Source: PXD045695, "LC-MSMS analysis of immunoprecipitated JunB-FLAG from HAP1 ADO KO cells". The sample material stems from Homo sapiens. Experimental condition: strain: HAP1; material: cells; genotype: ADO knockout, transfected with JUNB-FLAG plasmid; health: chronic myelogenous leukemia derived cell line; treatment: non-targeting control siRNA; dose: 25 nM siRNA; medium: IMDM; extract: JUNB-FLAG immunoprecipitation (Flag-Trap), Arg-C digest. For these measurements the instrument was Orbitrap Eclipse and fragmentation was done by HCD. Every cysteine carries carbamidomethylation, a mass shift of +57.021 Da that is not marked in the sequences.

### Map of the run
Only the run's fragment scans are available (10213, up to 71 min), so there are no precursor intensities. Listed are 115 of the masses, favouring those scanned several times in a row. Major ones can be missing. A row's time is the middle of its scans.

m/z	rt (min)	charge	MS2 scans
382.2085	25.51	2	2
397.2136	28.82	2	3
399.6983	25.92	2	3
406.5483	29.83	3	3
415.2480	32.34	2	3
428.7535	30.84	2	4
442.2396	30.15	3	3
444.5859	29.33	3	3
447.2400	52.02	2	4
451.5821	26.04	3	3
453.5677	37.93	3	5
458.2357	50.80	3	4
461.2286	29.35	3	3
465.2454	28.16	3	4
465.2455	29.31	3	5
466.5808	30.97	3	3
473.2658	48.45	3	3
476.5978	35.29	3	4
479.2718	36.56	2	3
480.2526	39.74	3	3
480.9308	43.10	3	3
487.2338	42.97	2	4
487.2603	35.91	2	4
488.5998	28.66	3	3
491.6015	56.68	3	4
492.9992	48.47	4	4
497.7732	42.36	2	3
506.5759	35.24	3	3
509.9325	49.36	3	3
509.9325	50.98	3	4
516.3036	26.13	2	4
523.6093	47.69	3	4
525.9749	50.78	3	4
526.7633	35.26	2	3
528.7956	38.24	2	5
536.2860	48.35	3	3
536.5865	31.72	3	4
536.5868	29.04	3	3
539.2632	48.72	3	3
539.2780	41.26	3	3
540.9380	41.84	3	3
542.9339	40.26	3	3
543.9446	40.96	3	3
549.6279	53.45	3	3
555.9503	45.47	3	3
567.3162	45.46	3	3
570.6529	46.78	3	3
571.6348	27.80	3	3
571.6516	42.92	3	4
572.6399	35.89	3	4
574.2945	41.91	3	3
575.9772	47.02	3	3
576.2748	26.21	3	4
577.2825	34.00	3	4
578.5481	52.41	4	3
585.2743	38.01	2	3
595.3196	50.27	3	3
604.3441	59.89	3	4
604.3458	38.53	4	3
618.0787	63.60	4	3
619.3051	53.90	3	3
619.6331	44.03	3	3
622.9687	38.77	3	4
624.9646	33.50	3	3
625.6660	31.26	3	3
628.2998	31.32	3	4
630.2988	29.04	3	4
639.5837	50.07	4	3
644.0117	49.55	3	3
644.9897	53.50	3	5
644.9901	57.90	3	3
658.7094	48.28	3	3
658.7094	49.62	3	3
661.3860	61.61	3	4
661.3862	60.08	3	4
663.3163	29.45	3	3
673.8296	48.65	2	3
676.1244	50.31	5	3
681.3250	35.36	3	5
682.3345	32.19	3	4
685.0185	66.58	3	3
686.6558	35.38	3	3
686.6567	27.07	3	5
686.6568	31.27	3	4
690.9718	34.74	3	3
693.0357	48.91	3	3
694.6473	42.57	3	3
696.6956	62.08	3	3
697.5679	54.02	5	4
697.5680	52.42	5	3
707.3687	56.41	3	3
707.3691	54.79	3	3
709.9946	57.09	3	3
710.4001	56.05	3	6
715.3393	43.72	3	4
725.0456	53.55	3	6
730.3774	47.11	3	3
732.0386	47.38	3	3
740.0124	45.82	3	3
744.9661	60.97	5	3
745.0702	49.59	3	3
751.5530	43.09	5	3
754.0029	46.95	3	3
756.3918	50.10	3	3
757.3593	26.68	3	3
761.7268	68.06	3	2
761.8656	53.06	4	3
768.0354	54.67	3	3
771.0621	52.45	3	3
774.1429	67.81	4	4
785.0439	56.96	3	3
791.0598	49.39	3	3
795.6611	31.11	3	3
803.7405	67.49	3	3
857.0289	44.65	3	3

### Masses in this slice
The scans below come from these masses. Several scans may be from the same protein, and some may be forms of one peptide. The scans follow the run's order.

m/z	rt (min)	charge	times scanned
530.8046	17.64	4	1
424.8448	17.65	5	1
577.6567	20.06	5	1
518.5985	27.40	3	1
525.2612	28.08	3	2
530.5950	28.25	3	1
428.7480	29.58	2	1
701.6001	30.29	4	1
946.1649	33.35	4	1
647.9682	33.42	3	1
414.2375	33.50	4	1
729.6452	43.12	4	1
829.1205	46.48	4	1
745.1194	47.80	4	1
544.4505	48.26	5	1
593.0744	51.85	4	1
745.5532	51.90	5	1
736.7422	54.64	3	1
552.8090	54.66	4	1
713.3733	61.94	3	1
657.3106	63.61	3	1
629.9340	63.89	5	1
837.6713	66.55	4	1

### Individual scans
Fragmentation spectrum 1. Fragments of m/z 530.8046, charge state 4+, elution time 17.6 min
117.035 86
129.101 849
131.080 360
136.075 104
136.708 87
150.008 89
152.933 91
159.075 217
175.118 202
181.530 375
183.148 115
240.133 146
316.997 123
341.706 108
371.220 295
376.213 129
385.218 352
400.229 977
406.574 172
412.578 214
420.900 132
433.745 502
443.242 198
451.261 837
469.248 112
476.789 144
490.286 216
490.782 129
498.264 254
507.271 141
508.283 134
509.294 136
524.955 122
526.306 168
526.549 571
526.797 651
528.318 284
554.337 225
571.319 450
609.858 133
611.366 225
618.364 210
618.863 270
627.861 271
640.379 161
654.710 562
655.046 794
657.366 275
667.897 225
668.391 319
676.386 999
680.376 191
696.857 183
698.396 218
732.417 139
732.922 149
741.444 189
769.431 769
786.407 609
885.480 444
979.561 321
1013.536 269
Ranking: {"SAKRPSAAPIKQVEEKPQR": 0.99}
From: Cytoskeleton-associated protein 5 (CKAP5, Q14008)
Peak annotations:
117.035 86 n/a
129.101 849 n/a
131.080 360 a2
136.075 104 n/a
136.708 87 n/a
150.008 89 n/a
152.933 91 n/a
159.075 217 b2
175.118 202 y1
181.530 375 n/a
183.148 115 n/a
240.133 146 internal-AAP
316.997 123 n/a
341.706 108 n/a
371.220 295 n/a
376.213 129 b8-H2O++
385.218 352 b8++
400.229 977 y3
406.574 172 n/a
412.578 214 b12+++
420.900 132 n/a
433.745 502 b9++
443.242 198 y7++
451.261 837 y11+++
469.248 112 n/a
476.789 144 n/a
490.286 216 b10++
490.782 129 n/a
498.264 254 y8-H2O++
507.271 141 y8++
508.283 134 n/a
509.294 136 n/a
524.955 122 n/a
526.306 168 precursor-H2O++++
526.549 571 precursor-NH3++++
526.797 651 precursor-NH3++++ iso1
528.318 284 y4
554.337 225 b11++
571.319 450 y9++
609.858 133 n/a
611.366 225 n/a
618.364 210 b12++
618.863 270 b12++ iso1
627.861 271 y10++
640.379 161 n/a
654.710 562 y17+++
655.046 794 y17+++ iso1
657.366 275 y5
667.897 225 b13++
668.391 319 n/a
676.386 999 y11++
680.376 191 b7-H2O
696.857 183 n/a
698.396 218 b7
732.417 139 b14++
732.922 149 b14++ iso1
741.444 189 n/a
769.431 769 b8
786.407 609 y6
885.480 444 y7
979.561 321 b10
1013.536 269 y8

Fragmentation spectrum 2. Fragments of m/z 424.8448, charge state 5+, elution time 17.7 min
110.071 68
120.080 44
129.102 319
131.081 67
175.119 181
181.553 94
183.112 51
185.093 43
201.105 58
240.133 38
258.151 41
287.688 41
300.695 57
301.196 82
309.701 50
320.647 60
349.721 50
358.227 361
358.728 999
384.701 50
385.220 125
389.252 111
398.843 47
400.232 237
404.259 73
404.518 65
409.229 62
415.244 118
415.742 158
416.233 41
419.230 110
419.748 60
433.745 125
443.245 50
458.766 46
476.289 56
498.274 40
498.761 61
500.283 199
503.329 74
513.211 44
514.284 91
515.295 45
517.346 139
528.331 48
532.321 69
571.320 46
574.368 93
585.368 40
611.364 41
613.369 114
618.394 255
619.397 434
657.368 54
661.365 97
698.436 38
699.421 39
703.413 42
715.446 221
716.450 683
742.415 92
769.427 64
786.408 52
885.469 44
The same neutral mass as scan 1, in a different charge state and at about the same time. The peaks in common include that scan's y1, y3, y4, y5, y6, y7, y7++ and y9++.
Ranking: {"SAKRPSAAPIKQVEEKPQR": 0.99}
From: Cytoskeleton-associated protein 5 (CKAP5, Q14008)
Peak annotations:
110.071 68 n/a
120.080 44 n/a
129.102 319 n/a
131.081 67 a2
175.119 181 y1
181.553 94 n/a
183.112 51 n/a
185.093 43 n/a
201.105 58 n/a
240.133 38 n/a
258.151 41 n/a
287.688 41 n/a
300.695 57 n/a
301.196 82 n/a
309.701 50 n/a
320.647 60 n/a
349.721 50 n/a
358.227 361 n/a
358.728 999 n/a
384.701 50 y6-H2O++
385.220 125 b8++
389.252 111 n/a
398.843 47 n/a
400.232 237 y3
404.259 73 n/a
404.518 65 n/a
409.229 62 n/a
415.244 118 n/a
415.742 158 n/a
416.233 41 n/a
419.230 110 n/a
419.748 60 n/a
433.745 125 b9++
443.245 50 y7++
458.766 46 n/a
476.289 56 n/a
498.274 40 y8-H2O++
498.761 61 y8-NH3++
500.283 199 n/a
503.329 74 n/a
513.211 44 n/a
514.284 91 n/a
515.295 45 n/a
517.346 139 n/a
528.331 48 y4
532.321 69 n/a
571.320 46 y9++
574.368 93 n/a
585.368 40 n/a
611.364 41 n/a
613.369 114 n/a
618.394 255 n/a
619.397 434 n/a
657.368 54 y5
661.365 97 n/a
698.436 38 n/a
699.421 39 n/a
703.413 42 n/a
715.446 221 n/a
716.450 683 n/a
742.415 92 n/a
769.427 64 b8
786.408 52 y6
885.469 44 y7
Likely interfering peptide: MPTKTLR, 2+, precursor 423.75. Ions: 389.252 (y3), 517.346 (y4), 618.394 (y5), 715.446 (y6)

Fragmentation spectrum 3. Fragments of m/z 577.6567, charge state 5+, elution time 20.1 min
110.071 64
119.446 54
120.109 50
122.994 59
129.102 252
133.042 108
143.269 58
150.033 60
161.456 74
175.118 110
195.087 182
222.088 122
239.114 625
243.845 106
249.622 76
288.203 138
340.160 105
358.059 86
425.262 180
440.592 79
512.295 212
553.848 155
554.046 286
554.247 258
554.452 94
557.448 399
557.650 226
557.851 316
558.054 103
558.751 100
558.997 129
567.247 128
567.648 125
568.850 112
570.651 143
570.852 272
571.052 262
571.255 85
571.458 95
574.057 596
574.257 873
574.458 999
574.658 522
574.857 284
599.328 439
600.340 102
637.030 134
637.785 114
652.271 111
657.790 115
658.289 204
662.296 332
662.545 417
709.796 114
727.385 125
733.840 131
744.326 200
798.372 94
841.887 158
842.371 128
Ranking: {"THTGEKPYQCSECGKCFSQSSHLR": 0.90}
From: Zinc finger protein 22 (ZNF22, P17026)
Peak annotations:
110.071 64 Imm-H
119.446 54 n/a
120.109 50 n/a
122.994 59 n/a
129.102 252 n/a
133.042 108 Imm-C(cam)
143.269 58 n/a
150.033 60 n/a
161.456 74 n/a
175.118 110 y1
195.087 182 n/a
222.088 122 n/a
239.114 625 b2
243.845 106 n/a
249.622 76 n/a
288.203 138 y2
340.160 105 b3
358.059 86 n/a
425.262 180 y3
440.592 79 n/a
512.295 212 y4
553.848 155 n/a
554.046 286 n/a
554.247 258 n/a
554.452 94 n/a
557.448 399 y23^5
557.650 226 y23^5 iso1
557.851 316 y23^5 iso2
558.054 103 y23^5 iso3
558.751 100 n/a
558.997 129 n/a
567.247 128 n/a
567.648 125 n/a
568.850 112 n/a
570.651 143 n/a
570.852 272 n/a
571.052 262 n/a
571.255 85 n/a
571.458 95 n/a
574.057 596 precursor-H2O^5
574.257 873 precursor-NH3^5
574.458 999 precursor-NH3^5 iso1
574.658 522 precursor-NH3^5 iso2
574.857 284 precursor-NH3^5 iso3
599.328 439 y5
600.340 102 n/a
637.030 134 n/a
637.785 114 n/a
652.271 111 n/a
657.790 115 n/a
658.289 204 n/a
662.296 332 n/a
662.545 417 n/a
709.796 114 b12++
727.385 125 y6
733.840 131 y12++
744.326 200 y18+++
798.372 94 n/a
841.887 158 y14++
842.371 128 n/a

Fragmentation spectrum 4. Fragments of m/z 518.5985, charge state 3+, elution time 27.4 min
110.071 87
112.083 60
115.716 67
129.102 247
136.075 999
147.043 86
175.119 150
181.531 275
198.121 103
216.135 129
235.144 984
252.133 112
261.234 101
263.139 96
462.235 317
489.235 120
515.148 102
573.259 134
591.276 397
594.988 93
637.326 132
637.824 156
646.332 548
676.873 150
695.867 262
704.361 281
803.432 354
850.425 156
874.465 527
Ranking: {"YVDSSKAVIETADR": 0.99}
From: Peptidyl-prolyl cis-trans isomerase D (PPID, Q08752)
Peak annotations:
110.071 87 n/a
112.083 60 n/a
115.716 67 n/a
129.102 247 n/a
136.075 999 Imm-Y
147.043 86 n/a
175.119 150 y1
181.531 275 n/a
198.121 103 n/a
216.135 129 internal-SK
235.144 984 a2
252.133 112 n/a
261.234 101 n/a
263.139 96 b2
462.235 317 y4
489.235 120 n/a
515.148 102 n/a
573.259 134 y5-H2O
591.276 397 y5
594.988 93 n/a
637.326 132 y12-H2O++
637.824 156 y12-NH3++
646.332 548 y12++
676.873 150 n/a
695.867 262 y13++
704.361 281 y6
803.432 354 y7
850.425 156 b8
874.465 527 y8

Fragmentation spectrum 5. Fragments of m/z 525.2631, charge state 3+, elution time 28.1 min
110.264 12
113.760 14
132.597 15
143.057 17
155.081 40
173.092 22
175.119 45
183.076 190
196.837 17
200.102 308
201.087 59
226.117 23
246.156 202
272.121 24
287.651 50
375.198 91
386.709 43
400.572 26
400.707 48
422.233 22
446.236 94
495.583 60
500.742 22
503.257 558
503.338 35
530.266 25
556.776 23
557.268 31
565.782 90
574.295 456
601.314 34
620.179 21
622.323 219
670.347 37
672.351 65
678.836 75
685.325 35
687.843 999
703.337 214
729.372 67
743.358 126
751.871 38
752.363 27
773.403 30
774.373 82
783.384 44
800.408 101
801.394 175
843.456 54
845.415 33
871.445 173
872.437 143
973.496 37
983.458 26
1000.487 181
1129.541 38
Ranking: {"AQMLREAAEAGAEAR": 0.99}
From: Protein scribble homolog (SCRIB, Q14160)
Peak annotations:
110.264 12 n/a
113.760 14 n/a
132.597 15 n/a
143.057 17 n/a
155.081 40 n/a
173.092 22 internal-EA-CO
175.119 45 y1
183.076 190 b2-NH3
196.837 17 n/a
200.102 308 b2
201.087 59 internal-EA
226.117 23 n/a
246.156 202 y2
272.121 24 n/a
287.651 50 y6++
375.198 91 y3
386.709 43 n/a
400.572 26 n/a
400.707 48 b7++
422.233 22 n/a
446.236 94 y4
495.583 60 n/a
500.742 22 b9++
503.257 558 y5
503.338 35 n/a
530.266 25 n/a
556.776 23 y11-H2O++
557.268 31 y6-NH3
565.782 90 y11++
574.295 456 y6
601.314 34 n/a
620.179 21 n/a
622.323 219 y12++
670.347 37 n/a
672.351 65 n/a
678.836 75 y13-H2O++
685.325 35 y7-H2O
687.843 999 y13++
703.337 214 y7
729.372 67 b6
743.358 126 y14-NH3++
751.871 38 y14++
752.363 27 n/a
773.403 30 n/a
774.373 82 y8
783.384 44 b7-NH3
800.408 101 b7
801.394 175 n/a
843.456 54 n/a
845.415 33 y9
871.445 173 b8
872.437 143 n/a
973.496 37 n/a
983.458 26 b9-NH3
1000.487 181 b9
1129.541 38 n/a

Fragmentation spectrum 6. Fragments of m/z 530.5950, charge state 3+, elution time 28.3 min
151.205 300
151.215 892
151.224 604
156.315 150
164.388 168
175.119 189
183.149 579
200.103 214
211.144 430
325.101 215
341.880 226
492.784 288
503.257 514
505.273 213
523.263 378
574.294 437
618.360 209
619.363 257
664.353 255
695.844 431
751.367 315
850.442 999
Against scan 5, the neutral mass is about 16.00 Da heavier. Recurring here: scan 5's b2, y1, y5 and y6. Moved by the same mass, divided by the ion's charge: that scan's y13++ to 695.844.
Ranking: {"AQM[Oxidation]LREAAEAGAEAR": 0.90}
From: Protein scribble homolog (SCRIB, Q14160)
Peak annotations:
151.205 300 n/a
151.215 892 n/a
151.224 604 n/a
156.315 150 n/a
164.388 168 n/a
175.119 189 y1
183.149 579 n/a
200.103 214 b2
211.144 430 n/a
325.101 215 n/a
341.880 226 n/a
492.784 288 n/a
503.257 514 y5
505.273 213 n/a
523.263 378 n/a
574.294 437 y6
618.360 209 n/a
619.363 257 n/a
664.353 255 n/a
695.844 431 y13++
751.367 315 n/a
850.442 999 n/a

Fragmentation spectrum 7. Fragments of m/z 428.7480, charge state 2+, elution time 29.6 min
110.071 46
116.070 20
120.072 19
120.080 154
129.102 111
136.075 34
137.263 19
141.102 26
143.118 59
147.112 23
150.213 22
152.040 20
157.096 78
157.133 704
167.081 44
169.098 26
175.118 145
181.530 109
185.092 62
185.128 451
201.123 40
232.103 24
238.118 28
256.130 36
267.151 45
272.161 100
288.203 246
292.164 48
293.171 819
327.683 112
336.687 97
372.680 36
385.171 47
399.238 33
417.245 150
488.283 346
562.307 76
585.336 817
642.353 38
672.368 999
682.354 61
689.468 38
Ranking: {"ALSPAELR": 0.99}
From: Protein scribble homolog (SCRIB, Q14160)
Peak annotations:
110.071 46 n/a
116.070 20 n/a
120.072 19 n/a
120.080 154 n/a
129.102 111 n/a
136.075 34 n/a
137.263 19 n/a
141.102 26 internal-PA-CO
143.118 59 n/a
147.112 23 n/a
150.213 22 n/a
152.040 20 n/a
157.096 78 internal-SP-CO
157.133 704 a2
167.081 44 internal-SP-H2O
169.098 26 internal-PA
175.118 145 y1
181.530 109 n/a
185.092 62 internal-SP
185.128 451 b2
201.123 40 internal-LS
232.103 24 n/a
238.118 28 internal-SPA-H2O
256.130 36 internal-SPA
267.151 45 n/a
272.161 100 b3
288.203 246 y2
292.164 48 n/a
293.171 819 y5++
327.683 112 y6-H2O++
336.687 97 y6++
372.680 36 n/a
385.171 47 internal-SPAE
399.238 33 y3-H2O
417.245 150 y3
488.283 346 y4
562.307 76 n/a
585.336 817 y5
642.353 38 n/a
672.368 999 y6
682.354 61 n/a
689.468 38 n/a

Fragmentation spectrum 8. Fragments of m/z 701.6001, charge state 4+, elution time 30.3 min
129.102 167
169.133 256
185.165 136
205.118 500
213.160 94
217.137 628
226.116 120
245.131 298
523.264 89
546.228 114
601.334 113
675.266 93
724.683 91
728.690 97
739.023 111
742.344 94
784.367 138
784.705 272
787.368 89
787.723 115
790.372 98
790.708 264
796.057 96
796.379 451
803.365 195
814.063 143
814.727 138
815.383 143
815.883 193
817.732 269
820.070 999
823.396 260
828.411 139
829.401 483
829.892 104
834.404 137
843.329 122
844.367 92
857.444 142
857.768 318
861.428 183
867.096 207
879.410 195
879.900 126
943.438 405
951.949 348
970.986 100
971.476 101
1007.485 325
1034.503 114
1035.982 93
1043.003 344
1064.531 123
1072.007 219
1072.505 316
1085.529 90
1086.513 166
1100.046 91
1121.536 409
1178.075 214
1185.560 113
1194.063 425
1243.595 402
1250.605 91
Ranking: {"LMGEDEKPAAKENSEGAGAKASSAGVLVS": 0.90}
From: Prefoldin subunit 2 (PFDN2, Q9UHV9)
Peak annotations:
129.102 167 n/a
169.133 256 n/a
185.165 136 internal-VL-CO
205.118 500 y2
213.160 94 internal-VL
217.137 628 a2
226.116 120 n/a
245.131 298 b2
523.264 89 n/a
546.228 114 b5
601.334 113 n/a
675.266 93 b6
724.683 91 b22+++
728.690 97 n/a
739.023 111 n/a
742.344 94 b14-NH3++
784.367 138 n/a
784.705 272 n/a
787.368 89 n/a
787.723 115 n/a
790.372 98 n/a
790.708 264 n/a
796.057 96 n/a
796.379 451 b25+++
803.365 195 b7
814.063 143 n/a
814.727 138 n/a
815.383 143 b15++
815.883 193 b15++ iso1
817.732 269 n/a
820.070 999 n/a
823.396 260 n/a
828.411 139 n/a
829.401 483 b26+++
829.892 104 n/a
834.404 137 n/a
843.329 122 n/a
844.367 92 n/a
857.444 142 n/a
857.768 318 n/a
861.428 183 n/a
867.096 207 b27+++
879.410 195 b17++
879.900 126 n/a
943.438 405 b19++
951.949 348 n/a
970.986 100 n/a
971.476 101 n/a
1007.485 325 b20++
1034.503 114 b21-NH3++
1035.982 93 n/a
1043.003 344 b21++
1064.531 123 n/a
1072.007 219 n/a
1072.505 316 n/a
1085.529 90 n/a
1086.513 166 b22++
1100.046 91 n/a
1121.536 409 b23-NH3++
1178.075 214 n/a
1185.560 113 b25-NH3++
1194.063 425 b25++
1243.595 402 b26++
1250.605 91 n/a

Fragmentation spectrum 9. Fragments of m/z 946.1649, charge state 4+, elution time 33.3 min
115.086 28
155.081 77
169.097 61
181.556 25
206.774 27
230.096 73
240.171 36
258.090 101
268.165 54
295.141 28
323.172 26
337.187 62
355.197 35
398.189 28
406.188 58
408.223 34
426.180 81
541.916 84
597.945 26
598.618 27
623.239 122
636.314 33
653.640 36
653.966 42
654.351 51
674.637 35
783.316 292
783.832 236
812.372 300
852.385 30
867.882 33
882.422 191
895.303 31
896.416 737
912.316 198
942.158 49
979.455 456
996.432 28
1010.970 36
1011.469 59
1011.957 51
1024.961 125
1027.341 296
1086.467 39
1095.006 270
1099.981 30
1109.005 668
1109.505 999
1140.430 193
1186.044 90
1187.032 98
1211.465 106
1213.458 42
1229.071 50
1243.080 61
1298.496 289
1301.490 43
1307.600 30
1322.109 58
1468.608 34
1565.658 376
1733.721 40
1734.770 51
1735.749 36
Ranking: {"RPKCGPCRPEGCPAPAPCPAPGISALDECGCCAR": 0.90}
From: Insulin-like growth factor-binding protein-like 1 (IGFBPL1, Q8WX77)
Peak annotations:
115.086 28 n/a
155.081 77 internal-GP
169.097 61 internal-PA
181.556 25 n/a
206.774 27 n/a
230.096 73 internal-PC-CO
240.171 36 n/a
258.090 101 internal-PC
268.165 54 internal-PGI
295.141 28 n/a
323.172 26 internal-PAPG
337.187 62 internal-PAPA
355.197 35 internal-PGIS
398.189 28 n/a
406.188 58 y3
408.223 34 n/a
426.180 81 internal-CPAP
541.916 84 b14+++
597.945 26 b16+++
598.618 27 n/a
623.239 122 y5
636.314 33 n/a
653.640 36 n/a
653.966 42 n/a
654.351 51 n/a
674.637 35 n/a
783.316 292 n/a
783.832 236 n/a
812.372 300 b14++
852.385 30 b15-NH3++
867.882 33 n/a
882.422 191 n/a
895.303 31 n/a
896.416 737 b16++
912.316 198 y7
942.158 49 n/a
979.455 456 n/a
996.432 28 n/a
1010.970 36 n/a
1011.469 59 n/a
1011.957 51 n/a
1024.961 125 b18++
1027.341 296 y8
1086.467 39 n/a
1095.006 270 n/a
1099.981 30 n/a
1109.005 668 b20++
1109.505 999 b20++ iso1
1140.430 193 y9
1186.044 90 b22++
1187.032 98 n/a
1211.465 106 y10
1213.458 42 n/a
1229.071 50 n/a
1243.080 61 n/a
1298.496 289 y11
1301.490 43 n/a
1307.600 30 n/a
1322.109 58 n/a
1468.608 34 y13
1565.658 376 y14
1733.721 40 n/a
1734.770 51 n/a
1735.749 36 n/a

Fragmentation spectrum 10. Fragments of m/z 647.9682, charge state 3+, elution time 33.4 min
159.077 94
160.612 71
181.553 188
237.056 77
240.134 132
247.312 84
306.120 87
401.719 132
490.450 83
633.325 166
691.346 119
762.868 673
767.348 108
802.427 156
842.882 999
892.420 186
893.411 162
Ranking: {"GTVCGSDGRSYPSVCALR": 0.90}
From: Insulin-like growth factor-binding protein-like 1 (IGFBPL1, Q8WX77)
Peak annotations:
159.077 94 b2
160.612 71 n/a
181.553 188 n/a
237.056 77 n/a
240.134 132 b3-H2O
247.312 84 n/a
306.120 87 n/a
401.719 132 y7++
490.450 83 n/a
633.325 166 y11++
691.346 119 n/a
762.868 673 y14++
767.348 108 n/a
802.427 156 y7
842.882 999 y15++
892.420 186 y16++
893.411 162 n/a

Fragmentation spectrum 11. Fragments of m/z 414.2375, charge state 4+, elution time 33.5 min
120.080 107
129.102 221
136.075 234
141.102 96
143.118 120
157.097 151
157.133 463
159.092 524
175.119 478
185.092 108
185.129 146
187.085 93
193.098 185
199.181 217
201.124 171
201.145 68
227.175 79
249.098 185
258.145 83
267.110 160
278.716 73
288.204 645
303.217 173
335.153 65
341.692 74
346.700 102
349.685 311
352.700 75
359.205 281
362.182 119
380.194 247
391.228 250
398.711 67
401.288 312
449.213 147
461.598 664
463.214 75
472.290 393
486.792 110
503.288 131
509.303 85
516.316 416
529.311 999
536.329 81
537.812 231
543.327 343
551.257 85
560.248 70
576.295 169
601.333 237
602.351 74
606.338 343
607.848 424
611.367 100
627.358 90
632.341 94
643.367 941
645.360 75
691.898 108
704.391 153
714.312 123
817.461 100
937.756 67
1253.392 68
Against scan 7, this peptide measures about 797.44 Da heavier. Recurring here: that scan's b2 and y1. Moved by the same mass, divided by the ion's charge: scan 7's y5++ to 691.898 (y12++ here).
Ranking: {"ALSPAELRALEAEKR": 0.99}
From: Protein scribble homolog (SCRIB, Q14160)
Peak annotations:
120.080 107 n/a
129.102 221 n/a
136.075 234 n/a
141.102 96 n/a
143.118 120 n/a
157.097 151 n/a
157.133 463 a2
159.092 524 n/a
175.119 478 y1
185.092 108 n/a
185.129 146 b2
187.085 93 n/a
193.098 185 n/a
199.181 217 n/a
201.124 171 n/a
201.145 68 n/a
227.175 79 n/a
249.098 185 n/a
258.145 83 n/a
267.110 160 n/a
278.716 73 n/a
288.204 645 n/a
303.217 173 y2
335.153 65 n/a
341.692 74 n/a
346.700 102 n/a
349.685 311 n/a
352.700 75 n/a
359.205 281 n/a
362.182 119 n/a
380.194 247 n/a
391.228 250 n/a
398.711 67 n/a
401.288 312 n/a
449.213 147 n/a
461.598 664 y12+++
463.214 75 n/a
472.290 393 n/a
486.792 110 y8++
503.288 131 y4
509.303 85 n/a
516.316 416 n/a
529.311 999 n/a
536.329 81 n/a
537.812 231 n/a
543.327 343 y9++
551.257 85 n/a
560.248 70 n/a
576.295 169 n/a
601.333 237 n/a
602.351 74 n/a
606.338 343 n/a
607.848 424 y10++
611.367 100 n/a
627.358 90 n/a
632.341 94 y5
643.367 941 y11++
645.360 75 n/a
691.898 108 y12++
704.391 153 n/a
714.312 123 n/a
817.461 100 n/a
937.756 67 n/a
1253.392 68 n/a

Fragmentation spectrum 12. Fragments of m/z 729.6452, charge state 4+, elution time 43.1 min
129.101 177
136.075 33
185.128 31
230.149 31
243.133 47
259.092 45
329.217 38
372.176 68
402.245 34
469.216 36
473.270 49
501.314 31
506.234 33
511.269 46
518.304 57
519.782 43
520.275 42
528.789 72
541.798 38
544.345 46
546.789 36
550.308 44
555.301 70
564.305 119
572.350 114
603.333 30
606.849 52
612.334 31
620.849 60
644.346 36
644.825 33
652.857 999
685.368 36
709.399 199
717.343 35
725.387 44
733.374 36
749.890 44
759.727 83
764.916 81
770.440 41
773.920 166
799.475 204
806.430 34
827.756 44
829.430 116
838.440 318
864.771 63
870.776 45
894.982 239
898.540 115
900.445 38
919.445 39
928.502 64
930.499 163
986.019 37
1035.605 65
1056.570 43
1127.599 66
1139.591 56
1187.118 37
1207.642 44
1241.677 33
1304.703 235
Ranking: {"KVTKSPEGTQALEELPGDHVNIAVQVR": 0.99}
From: Insulin-like growth factor-binding protein-like 1 (IGFBPL1, Q8WX77)
Peak annotations:
129.101 177 n/a
136.075 33 n/a
185.128 31 internal-AL
230.149 31 internal-TK
243.133 47 internal-LE
259.092 45 internal-EE
329.217 38 b3
372.176 68 internal-LEE
402.245 34 y3
469.216 36 n/a
473.270 49 y13+++
501.314 31 y4
506.234 33 internal-PGDHV
511.269 46 n/a
518.304 57 y9++
519.782 43 b10-H2O++
520.275 42 b10-NH3++
528.789 72 b10++
541.798 38 n/a
544.345 46 b5
546.789 36 n/a
550.308 44 n/a
555.301 70 b11-H2O++
564.305 119 b11++
572.350 114 y5
603.333 30 n/a
606.849 52 n/a
612.334 31 b12-NH3++
620.849 60 b12++
644.346 36 y12-NH3++
644.825 33 n/a
652.857 999 y12++
685.368 36 b13++
709.399 199 y13++
717.343 35 n/a
725.387 44 precursor-NH3++++
733.374 36 n/a
749.890 44 b14++
759.727 83 n/a
764.916 81 y14-H2O++
770.440 41 b7
773.920 166 y14++
799.475 204 y7
806.430 34 b15++
827.756 44 n/a
829.430 116 y15-H2O++
838.440 318 y15++
864.771 63 n/a
870.776 45 n/a
894.982 239 y16++
898.540 115 y8
900.445 38 n/a
919.445 39 n/a
928.502 64 b9
930.499 163 y17++
986.019 37 y18-NH3++
1035.605 65 y9
1056.570 43 b10
1127.599 66 b11
1139.591 56 n/a
1187.118 37 n/a
1207.642 44 y11
1241.677 33 n/a
1304.703 235 y12

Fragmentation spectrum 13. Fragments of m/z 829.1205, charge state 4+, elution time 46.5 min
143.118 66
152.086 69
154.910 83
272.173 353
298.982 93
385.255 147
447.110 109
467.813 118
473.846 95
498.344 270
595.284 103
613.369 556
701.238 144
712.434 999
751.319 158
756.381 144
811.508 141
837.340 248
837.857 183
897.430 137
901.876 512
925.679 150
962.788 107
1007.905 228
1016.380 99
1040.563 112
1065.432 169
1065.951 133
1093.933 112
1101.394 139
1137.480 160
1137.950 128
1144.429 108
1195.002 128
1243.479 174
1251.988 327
Ranking: {"GISKHSTSGTDEGEDGDEPDDGSNDVVDLLPR": 0.90}
From: Cytoskeleton-associated protein 5 (CKAP5, Q14008)
Peak annotations:
143.118 66 a2
152.086 69 n/a
154.910 83 n/a
272.173 353 y2
298.982 93 n/a
385.255 147 y3
447.110 109 n/a
467.813 118 n/a
473.846 95 n/a
498.344 270 y4
595.284 103 n/a
613.369 556 y5
701.238 144 n/a
712.434 999 y6
751.319 158 b15++
756.381 144 y14++
811.508 141 y7
837.340 248 b17++
837.857 183 n/a
897.430 137 n/a
901.876 512 b18++
925.679 150 n/a
962.788 107 n/a
1007.905 228 b20++
1016.380 99 n/a
1040.563 112 y9
1065.432 169 b21++
1065.951 133 n/a
1093.933 112 b22++
1101.394 139 n/a
1137.480 160 n/a
1137.950 128 n/a
1144.429 108 n/a
1195.002 128 n/a
1243.479 174 b25-NH3++
1251.988 327 b25++

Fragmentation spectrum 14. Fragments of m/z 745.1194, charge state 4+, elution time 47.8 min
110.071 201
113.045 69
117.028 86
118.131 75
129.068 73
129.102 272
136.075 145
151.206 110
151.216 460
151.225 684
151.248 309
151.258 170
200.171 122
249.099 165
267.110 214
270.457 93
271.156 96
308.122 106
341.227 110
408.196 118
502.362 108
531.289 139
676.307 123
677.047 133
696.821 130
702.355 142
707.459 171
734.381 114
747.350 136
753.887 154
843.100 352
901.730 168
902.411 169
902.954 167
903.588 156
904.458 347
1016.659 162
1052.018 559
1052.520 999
Ranking: {"[Acetyl]-SHPSPQAKPSNPSNPRVFFDVDIGGER": 0.90}
From: Peptidyl-prolyl cis-trans isomerase D (PPID, Q08752)
Peak annotations:
110.071 201 Imm-H
113.045 69 n/a
117.028 86 n/a
118.131 75 n/a
129.068 73 n/a
129.102 272 n/a
136.075 145 n/a
151.206 110 n/a
151.216 460 n/a
151.225 684 n/a
151.248 309 n/a
151.258 170 n/a
200.171 122 n/a
249.099 165 b2-H2O
267.110 214 b2
270.457 93 n/a
271.156 96 n/a
308.122 106 n/a
341.227 110 n/a
408.196 118 n/a
502.362 108 n/a
531.289 139 y5
676.307 123 b6
677.047 133 n/a
696.821 130 n/a
702.355 142 n/a
707.459 171 n/a
734.381 114 n/a
747.350 136 b7
753.887 154 y13++
843.100 352 y23+++
901.730 168 n/a
902.411 169 n/a
902.954 167 y16++
903.588 156 n/a
904.458 347 y25+++
1016.659 162 n/a
1052.018 559 y19++
1052.520 999 y19++ iso1

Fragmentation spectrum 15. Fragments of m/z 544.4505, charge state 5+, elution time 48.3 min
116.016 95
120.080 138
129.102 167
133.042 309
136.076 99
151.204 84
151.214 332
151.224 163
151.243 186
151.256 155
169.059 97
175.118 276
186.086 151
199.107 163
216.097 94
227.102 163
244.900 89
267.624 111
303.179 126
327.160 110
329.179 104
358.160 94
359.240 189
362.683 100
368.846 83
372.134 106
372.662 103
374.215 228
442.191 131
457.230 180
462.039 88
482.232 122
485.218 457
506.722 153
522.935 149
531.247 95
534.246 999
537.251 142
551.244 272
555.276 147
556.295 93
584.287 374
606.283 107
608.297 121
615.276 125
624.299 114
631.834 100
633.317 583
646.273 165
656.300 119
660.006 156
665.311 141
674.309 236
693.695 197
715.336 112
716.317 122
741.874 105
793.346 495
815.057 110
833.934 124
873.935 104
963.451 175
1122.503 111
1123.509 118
Ranking: {"CGPGLVCASQAAGAAPEGTGLCVCAQR": 0.90}
From: Insulin-like growth factor-binding protein-like 1 (IGFBPL1, Q8WX77)
Peak annotations:
116.016 95 n/a
120.080 138 n/a
129.102 167 n/a
133.042 309 a1
136.076 99 n/a
151.204 84 n/a
151.214 332 n/a
151.224 163 n/a
151.243 186 n/a
151.256 155 n/a
169.059 97 n/a
175.118 276 y1
186.086 151 n/a
199.107 163 internal-PE-CO
216.097 94 internal-SQ
227.102 163 internal-PE
244.900 89 n/a
267.624 111 y4++
303.179 126 y2
327.160 110 n/a
329.179 104 n/a
358.160 94 n/a
359.240 189 n/a
362.683 100 n/a
368.846 83 n/a
372.134 106 b4
372.662 103 n/a
374.215 228 y3
442.191 131 internal-PEGTG
457.230 180 n/a
462.039 88 n/a
482.232 122 y8++
485.218 457 b5
506.722 153 n/a
522.935 149 n/a
531.247 95 n/a
534.246 999 y4
537.251 142 n/a
551.244 272 n/a
555.276 147 internal-PEGTGL
556.295 93 a6
584.287 374 b6
606.283 107 n/a
608.297 121 n/a
615.276 125 n/a
624.299 114 n/a
631.834 100 n/a
633.317 583 y5
646.273 165 n/a
656.300 119 n/a
660.006 156 n/a
665.311 141 y12-H2O++
674.309 236 y12++
693.695 197 n/a
715.336 112 n/a
716.317 122 n/a
741.874 105 n/a
793.346 495 y6
815.057 110 n/a
833.934 124 n/a
873.935 104 n/a
963.451 175 y8
1122.503 111 n/a
1123.509 118 n/a

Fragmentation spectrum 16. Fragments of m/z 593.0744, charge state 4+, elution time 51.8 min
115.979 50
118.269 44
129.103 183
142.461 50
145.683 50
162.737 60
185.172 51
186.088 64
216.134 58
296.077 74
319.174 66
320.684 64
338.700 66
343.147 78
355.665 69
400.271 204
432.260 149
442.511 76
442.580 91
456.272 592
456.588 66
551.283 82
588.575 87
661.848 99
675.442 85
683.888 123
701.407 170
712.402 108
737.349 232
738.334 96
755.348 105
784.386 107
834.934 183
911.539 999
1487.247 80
Ranking: {"KILQAFPDMHNSNISKILGSR": 0.60}
From: Transcription factor SOX-6 (SOX6, P35712) (or a close relative), if the peptide is right
Peak annotations:
115.979 50 n/a
118.269 44 n/a
129.103 183 n/a
142.461 50 n/a
145.683 50 n/a
162.737 60 n/a
185.172 51 n/a
186.088 64 n/a
216.134 58 n/a
296.077 74 n/a
319.174 66 y3
320.684 64 n/a
338.700 66 n/a
343.147 78 n/a
355.665 69 n/a
400.271 204 n/a
432.260 149 y4
442.511 76 n/a
442.580 91 y12+++
456.272 592 n/a
456.588 66 n/a
551.283 82 n/a
588.575 87 precursor-H2O++++
661.848 99 n/a
675.442 85 n/a
683.888 123 n/a
701.407 170 n/a
712.402 108 n/a
737.349 232 n/a
738.334 96 n/a
755.348 105 n/a
784.386 107 n/a
834.934 183 y15++
911.539 999 n/a
1487.247 80 n/a

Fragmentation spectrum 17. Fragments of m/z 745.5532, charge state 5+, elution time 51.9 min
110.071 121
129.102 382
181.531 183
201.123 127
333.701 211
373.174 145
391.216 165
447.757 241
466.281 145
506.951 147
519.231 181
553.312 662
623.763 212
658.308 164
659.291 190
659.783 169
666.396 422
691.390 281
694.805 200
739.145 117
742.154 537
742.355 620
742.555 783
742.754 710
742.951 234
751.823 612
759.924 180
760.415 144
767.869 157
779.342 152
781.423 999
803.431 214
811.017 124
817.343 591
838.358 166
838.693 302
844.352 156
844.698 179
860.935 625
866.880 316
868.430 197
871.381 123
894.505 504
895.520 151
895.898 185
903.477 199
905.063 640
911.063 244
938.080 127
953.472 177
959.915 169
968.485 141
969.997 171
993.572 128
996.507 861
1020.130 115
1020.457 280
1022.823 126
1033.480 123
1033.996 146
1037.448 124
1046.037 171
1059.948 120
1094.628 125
Ranking: {"KEDEGVYQCHAANMVGEAESHSTVTVLDLSKYR": 0.99}
From: Insulin-like growth factor-binding protein-like 1 (IGFBPL1, Q8WX77)
Peak annotations:
110.071 121 Imm-H
129.102 382 n/a
181.531 183 n/a
201.123 127 internal-TV
333.701 211 y5++
373.174 145 b3
391.216 165 y6++
447.757 241 y7++
466.281 145 y3
506.951 147 y13+++
519.231 181 n/a
553.312 662 y4
623.763 212 b10++
658.308 164 b6
659.291 190 b11++
659.783 169 n/a
666.396 422 y5
691.390 281 y12++
694.805 200 b12++
739.145 117 n/a
742.154 537 precursor-NH3^5
742.355 620 precursor-NH3^5 iso1
742.555 783 precursor-NH3^5 iso2
742.754 710 precursor-NH3^5 iso3
742.951 234 n/a
751.823 612 b13++
759.924 180 y13++
760.415 144 n/a
767.869 157 n/a
779.342 152 n/a
781.423 999 y6
803.431 214 y14++
811.017 124 n/a
817.343 591 b14++
838.358 166 n/a
838.693 302 n/a
844.352 156 b23+++
844.698 179 n/a
860.935 625 n/a
866.880 316 b15++
868.430 197 n/a
871.381 123 n/a
894.505 504 y7
895.520 151 n/a
895.898 185 n/a
903.477 199 y16++
905.063 640 n/a
911.063 244 b25+++
938.080 127 n/a
953.472 177 n/a
959.915 169 b17++
968.485 141 n/a
969.997 171 n/a
993.572 128 y8
996.507 861 y18++
1020.130 115 b28+++
1020.457 280 b28+++ iso1
1022.823 126 y27+++
1033.480 123 n/a
1033.996 146 n/a
1037.448 124 n/a
1046.037 171 y19++
1059.948 120 b19++
1094.628 125 y9

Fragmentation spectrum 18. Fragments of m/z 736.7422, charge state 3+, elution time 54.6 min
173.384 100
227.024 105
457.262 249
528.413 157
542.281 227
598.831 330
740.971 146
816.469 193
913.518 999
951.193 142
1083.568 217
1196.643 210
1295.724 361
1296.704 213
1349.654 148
Ranking: {"KWRPIASDEIVPGDIVSIGR": 0.60}
From: Endoplasmic reticulum transmembrane helix translocase (ATP13A1, Q9HD20), if the peptide is right
Peak annotations:
173.384 100 n/a
227.024 105 n/a
457.262 249 y9++
528.413 157 n/a
542.281 227 b9++
598.831 330 b10++
740.971 146 n/a
816.469 193 y8
913.518 999 y9
951.193 142 n/a
1083.568 217 b9
1196.643 210 b10
1295.724 361 b11
1296.704 213 n/a
1349.654 148 n/a

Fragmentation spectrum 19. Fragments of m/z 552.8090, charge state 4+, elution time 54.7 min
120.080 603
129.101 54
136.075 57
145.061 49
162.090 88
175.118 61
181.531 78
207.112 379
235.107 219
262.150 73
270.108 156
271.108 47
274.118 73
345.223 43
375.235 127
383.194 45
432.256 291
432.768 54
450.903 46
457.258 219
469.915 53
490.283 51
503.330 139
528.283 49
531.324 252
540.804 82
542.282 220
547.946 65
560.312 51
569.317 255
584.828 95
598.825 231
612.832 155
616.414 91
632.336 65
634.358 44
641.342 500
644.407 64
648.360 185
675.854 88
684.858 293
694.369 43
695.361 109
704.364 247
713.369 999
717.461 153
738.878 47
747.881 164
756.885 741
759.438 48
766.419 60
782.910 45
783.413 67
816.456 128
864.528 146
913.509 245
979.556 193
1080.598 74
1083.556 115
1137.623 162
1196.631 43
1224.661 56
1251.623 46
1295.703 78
Ranking: {"KWRPIASDEIVPGDIVSIGR": 0.99}
From: Endoplasmic reticulum transmembrane helix translocase (ATP13A1, Q9HD20)
Peak annotations:
120.080 603 n/a
129.101 54 n/a
136.075 57 n/a
145.061 49 n/a
162.090 88 n/a
175.118 61 y1
181.531 78 n/a
207.112 379 n/a
235.107 219 n/a
262.150 73 n/a
270.108 156 internal-PGD
271.108 47 n/a
274.118 73 n/a
345.223 43 y3
375.235 127 n/a
383.194 45 internal-PGDI
432.256 291 y4
432.768 54 n/a
450.903 46 n/a
457.258 219 y9++
469.915 53 n/a
490.283 51 n/a
503.330 139 n/a
528.283 49 n/a
531.324 252 y5
540.804 82 n/a
542.282 220 b9++
547.946 65 n/a
560.312 51 n/a
569.317 255 n/a
584.828 95 n/a
598.825 231 b10++
612.832 155 n/a
616.414 91 n/a
632.336 65 n/a
634.358 44 n/a
641.342 500 n/a
644.407 64 y6
648.360 185 b11++
675.854 88 n/a
684.858 293 n/a
694.369 43 n/a
695.361 109 n/a
704.364 247 n/a
713.369 999 n/a
717.461 153 n/a
738.878 47 n/a
747.881 164 n/a
756.885 741 n/a
759.438 48 y7
766.419 60 n/a
782.910 45 b14++
783.413 67 b14++ iso1
816.456 128 y8
864.528 146 n/a
913.509 245 y9
979.556 193 n/a
1080.598 74 n/a
1083.556 115 b9
1137.623 162 n/a
1196.631 43 b10
1224.661 56 n/a
1251.623 46 n/a
1295.703 78 b11

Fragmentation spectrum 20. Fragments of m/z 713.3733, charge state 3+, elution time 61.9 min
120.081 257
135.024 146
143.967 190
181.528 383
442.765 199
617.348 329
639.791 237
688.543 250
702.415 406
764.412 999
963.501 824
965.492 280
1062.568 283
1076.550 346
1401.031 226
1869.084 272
Ranking: {"REALFFPSQVTCTEALLR": 0.90}
From: Mitochondrial cardiolipin hydrolase (PLD6, Q8N2A8)
Peak annotations:
120.081 257 Imm-F
135.024 146 n/a
143.967 190 n/a
181.528 383 n/a
442.765 199 n/a
617.348 329 b5
639.791 237 n/a
688.543 250 n/a
702.415 406 y6
764.412 999 b6
963.501 824 y8
965.492 280 n/a
1062.568 283 y9
1076.550 346 b9
1401.031 226 n/a
1869.084 272 n/a

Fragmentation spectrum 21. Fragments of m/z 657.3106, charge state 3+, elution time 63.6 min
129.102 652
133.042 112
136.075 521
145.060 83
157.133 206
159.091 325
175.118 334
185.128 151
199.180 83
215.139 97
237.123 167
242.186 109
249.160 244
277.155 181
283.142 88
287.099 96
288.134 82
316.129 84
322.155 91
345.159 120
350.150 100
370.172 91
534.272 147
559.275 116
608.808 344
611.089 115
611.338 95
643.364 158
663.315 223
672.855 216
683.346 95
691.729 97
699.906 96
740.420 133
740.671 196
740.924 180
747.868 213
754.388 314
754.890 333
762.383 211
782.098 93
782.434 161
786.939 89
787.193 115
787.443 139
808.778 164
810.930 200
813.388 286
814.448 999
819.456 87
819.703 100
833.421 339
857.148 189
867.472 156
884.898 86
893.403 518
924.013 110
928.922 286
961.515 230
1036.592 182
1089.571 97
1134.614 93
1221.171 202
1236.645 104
Ranking: {"LACMEEFQKAVELMDR": 0.99}
From: Cytoskeleton-associated protein 5 (CKAP5, Q14008)
Peak annotations:
129.102 652 n/a
133.042 112 Imm-C(cam)
136.075 521 n/a
145.060 83 n/a
157.133 206 a2
159.091 325 n/a
175.118 334 y1
185.128 151 b2
199.180 83 n/a
215.139 97 n/a
237.123 167 n/a
242.186 109 n/a
249.160 244 n/a
277.155 181 n/a
283.142 88 n/a
287.099 96 n/a
288.134 82 n/a
316.129 84 n/a
322.155 91 n/a
345.159 120 b3
350.150 100 n/a
370.172 91 n/a
534.272 147 y4
559.275 116 n/a
608.808 344 n/a
611.089 115 n/a
611.338 95 n/a
643.364 158 n/a
663.315 223 y5
672.855 216 n/a
683.346 95 y11++
691.729 97 n/a
699.906 96 n/a
740.420 133 n/a
740.671 196 n/a
740.924 180 n/a
747.868 213 y12++
754.388 314 n/a
754.890 333 n/a
762.383 211 y6
782.098 93 n/a
782.434 161 n/a
786.939 89 n/a
787.193 115 n/a
787.443 139 n/a
808.778 164 n/a
810.930 200 n/a
813.388 286 y13++
814.448 999 n/a
819.456 87 n/a
819.703 100 n/a
833.421 339 y7
857.148 189 n/a
867.472 156 n/a
884.898 86 y14-NH3++
893.403 518 y14++
924.013 110 n/a
928.922 286 y15++
961.515 230 y8
1036.592 182 n/a
1089.571 97 y9
1134.614 93 n/a
1221.171 202 n/a
1236.645 104 y10

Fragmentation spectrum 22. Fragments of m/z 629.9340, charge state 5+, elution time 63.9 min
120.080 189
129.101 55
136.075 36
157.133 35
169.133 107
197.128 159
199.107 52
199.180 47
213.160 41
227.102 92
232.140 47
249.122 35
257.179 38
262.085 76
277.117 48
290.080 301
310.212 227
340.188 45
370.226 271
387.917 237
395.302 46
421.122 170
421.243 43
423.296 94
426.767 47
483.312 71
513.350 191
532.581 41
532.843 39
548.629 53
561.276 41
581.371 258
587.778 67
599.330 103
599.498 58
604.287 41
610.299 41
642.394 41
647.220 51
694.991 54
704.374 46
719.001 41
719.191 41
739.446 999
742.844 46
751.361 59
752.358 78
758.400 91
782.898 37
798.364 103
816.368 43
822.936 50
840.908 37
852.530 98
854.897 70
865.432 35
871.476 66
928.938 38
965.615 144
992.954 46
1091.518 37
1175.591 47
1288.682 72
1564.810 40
Ranking: {"CEMPELVQHKLDDIFEPVLIPEPKIR": 0.90}
From: Cytoskeleton-associated protein 5 (CKAP5, Q14008)
Peak annotations:
120.080 189 Imm-F
129.101 55 n/a
136.075 36 n/a
157.133 35 n/a
169.133 107 internal-PV-CO
197.128 159 internal-PV
199.107 52 internal-PE-CO
199.180 47 n/a
213.160 41 internal-LV
227.102 92 internal-PE
232.140 47 n/a
249.122 35 internal-FE-CO
257.179 38 y4++
262.085 76 a2
277.117 48 internal-FE
290.080 301 b2
310.212 227 internal-PVL
340.188 45 internal-PEL
370.226 271 y6++
387.917 237 y10+++
395.302 46 n/a
421.122 170 b3
421.243 43 n/a
423.296 94 internal-PVLI
426.767 47 y7++
483.312 71 y8++
513.350 191 y4
532.581 41 b13+++
532.843 39 y9++
548.629 53 n/a
561.276 41 n/a
581.371 258 y10++
587.778 67 n/a
599.330 103 n/a
599.498 58 n/a
604.287 41 n/a
610.299 41 n/a
642.394 41 y5
647.220 51 b5
694.991 54 n/a
704.374 46 internal-PELVQH
719.001 41 n/a
719.191 41 n/a
739.446 999 y6
742.844 46 n/a
751.361 59 n/a
752.358 78 n/a
758.400 91 n/a
782.898 37 n/a
798.364 103 b13++
816.368 43 n/a
822.936 50 n/a
840.908 37 n/a
852.530 98 y7
854.897 70 b14++
865.432 35 n/a
871.476 66 n/a
928.938 38 n/a
965.615 144 y8
992.954 46 b16++
1091.518 37 n/a
1175.591 47 n/a
1288.682 72 n/a
1564.810 40 n/a

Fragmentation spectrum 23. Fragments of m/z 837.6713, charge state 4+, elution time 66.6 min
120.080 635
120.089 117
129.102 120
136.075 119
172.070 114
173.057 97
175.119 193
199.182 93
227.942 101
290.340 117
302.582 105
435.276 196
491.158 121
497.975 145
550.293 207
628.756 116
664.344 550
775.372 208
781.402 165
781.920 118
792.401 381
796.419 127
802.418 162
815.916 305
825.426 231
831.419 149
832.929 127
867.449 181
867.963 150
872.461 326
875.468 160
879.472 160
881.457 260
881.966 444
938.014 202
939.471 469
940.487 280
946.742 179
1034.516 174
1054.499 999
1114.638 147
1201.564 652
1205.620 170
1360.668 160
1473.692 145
Ranking: {"DKYRTEIQQQSALSLLNGTFDFQNDFLR": 0.90}
From: Signal recognition particle receptor subunit alpha (SRPRA, P08240)
Peak annotations:
120.080 635 Imm-F
120.089 117 n/a
129.102 120 n/a
136.075 119 Imm-Y
172.070 114 n/a
173.057 97 n/a
175.119 193 y1
199.182 93 n/a
227.942 101 n/a
290.340 117 n/a
302.582 105 n/a
435.276 196 y3
491.158 121 n/a
497.975 145 n/a
550.293 207 y4
628.756 116 n/a
664.344 550 b5
775.372 208 b6-H2O
781.402 165 b13++
781.920 118 n/a
792.401 381 y6
796.419 127 n/a
802.418 162 n/a
815.916 305 b14-H2O++
825.426 231 n/a
831.419 149 n/a
832.929 127 n/a
867.449 181 n/a
867.963 150 n/a
872.461 326 b15-H2O++
875.468 160 n/a
879.472 160 n/a
881.457 260 b15++
881.966 444 b15++ iso1
938.014 202 b16++
939.471 469 y7
940.487 280 n/a
946.742 179 n/a
1034.516 174 b8
1054.499 999 y8
1114.638 147 n/a
1201.564 652 y9
1205.620 170 n/a
1360.668 160 b11-NH3
1473.692 145 y12

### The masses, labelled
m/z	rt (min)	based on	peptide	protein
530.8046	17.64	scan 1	SAKRPSAAPIKQVEEKPQR	CKAP5
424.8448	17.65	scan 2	SAKRPSAAPIKQVEEKPQR	CKAP5
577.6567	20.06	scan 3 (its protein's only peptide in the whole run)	THTGEKPYQCSECGKCFSQSSHLR	ZNF22 (rests on one peptide)
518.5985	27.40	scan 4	YVDSSKAVIETADR	PPID
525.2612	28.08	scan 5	AQMLREAAEAGAEAR	SCRIB
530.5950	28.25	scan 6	AQM[Oxidation]LREAAEAGAEAR	SCRIB
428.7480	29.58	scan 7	ALSPAELR	SCRIB
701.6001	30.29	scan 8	LMGEDEKPAAKENSEGAGAKASSAGVLVS	PFDN2
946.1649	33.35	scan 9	RPKCGPCRPEGCPAPAPCPAPGISALDECGCCAR	IGFBPL1
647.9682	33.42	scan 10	GTVCGSDGRSYPSVCALR	IGFBPL1
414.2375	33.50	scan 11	ALSPAELRALEAEKR	SCRIB
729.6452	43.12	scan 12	KVTKSPEGTQALEELPGDHVNIAVQVR	IGFBPL1
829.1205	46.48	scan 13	GISKHSTSGTDEGEDGDEPDDGSNDVVDLLPR	CKAP5
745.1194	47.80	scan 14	[Acetyl]-SHPSPQAKPSNPSNPRVFFDVDIGGER	PPID
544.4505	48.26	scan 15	CGPGLVCASQAAGAAPEGTGLCVCAQR	IGFBPL1
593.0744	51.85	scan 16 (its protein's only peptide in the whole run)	KILQAFPDMHNSNISKILGSR (uncertain)	SOX6 (or a close relative), if the peptide is right (rests on one peptide)
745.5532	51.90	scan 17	KEDEGVYQCHAANMVGEAESHSTVTVLDLSKYR	IGFBPL1
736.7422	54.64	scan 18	KWRPIASDEIVPGDIVSIGR (uncertain)	ATP13A1, if the peptide is right
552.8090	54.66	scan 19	KWRPIASDEIVPGDIVSIGR	ATP13A1
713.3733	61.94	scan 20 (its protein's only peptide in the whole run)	REALFFPSQVTCTEALLR	PLD6 (rests on one peptide)
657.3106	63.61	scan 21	LACMEEFQKAVELMDR	CKAP5
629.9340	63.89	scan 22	CEMPELVQHKLDDIFEPVLIPEPKIR	CKAP5
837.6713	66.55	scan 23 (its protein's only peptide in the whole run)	DKYRTEIQQQSALSLLNGTFDFQNDFLR	SRPRA (rests on one peptide)

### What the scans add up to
- Scans 1, 2, 13, 21 and 22: 4 peptides of Cytoskeleton-associated protein 5 (CKAP5, Q14008). These scans cover residues 617-632, 823-854, 1423-1441 and 1500-1525 of its 2032 residues.
- Scans 4 and 14: 2 peptides of Peptidyl-prolyl cis-trans isomerase D (PPID, Q08752). These scans cover residues 2-28 and 252-265 of its 370 residues.
- Scans 5, 6, 7 and 11: 3 peptides of Protein scribble homolog (SCRIB, Q14160). These scans cover residues 1401-1415 and 1484-1498 of its 1655 residues.
- Scans 9, 10, 12, 15 and 17: 5 peptides of Insulin-like growth factor-binding protein-like 1 (IGFBPL1, Q8WX77). These scans cover residues 35-68, 85-129, 190-216 and 235-267 of its 278 residues.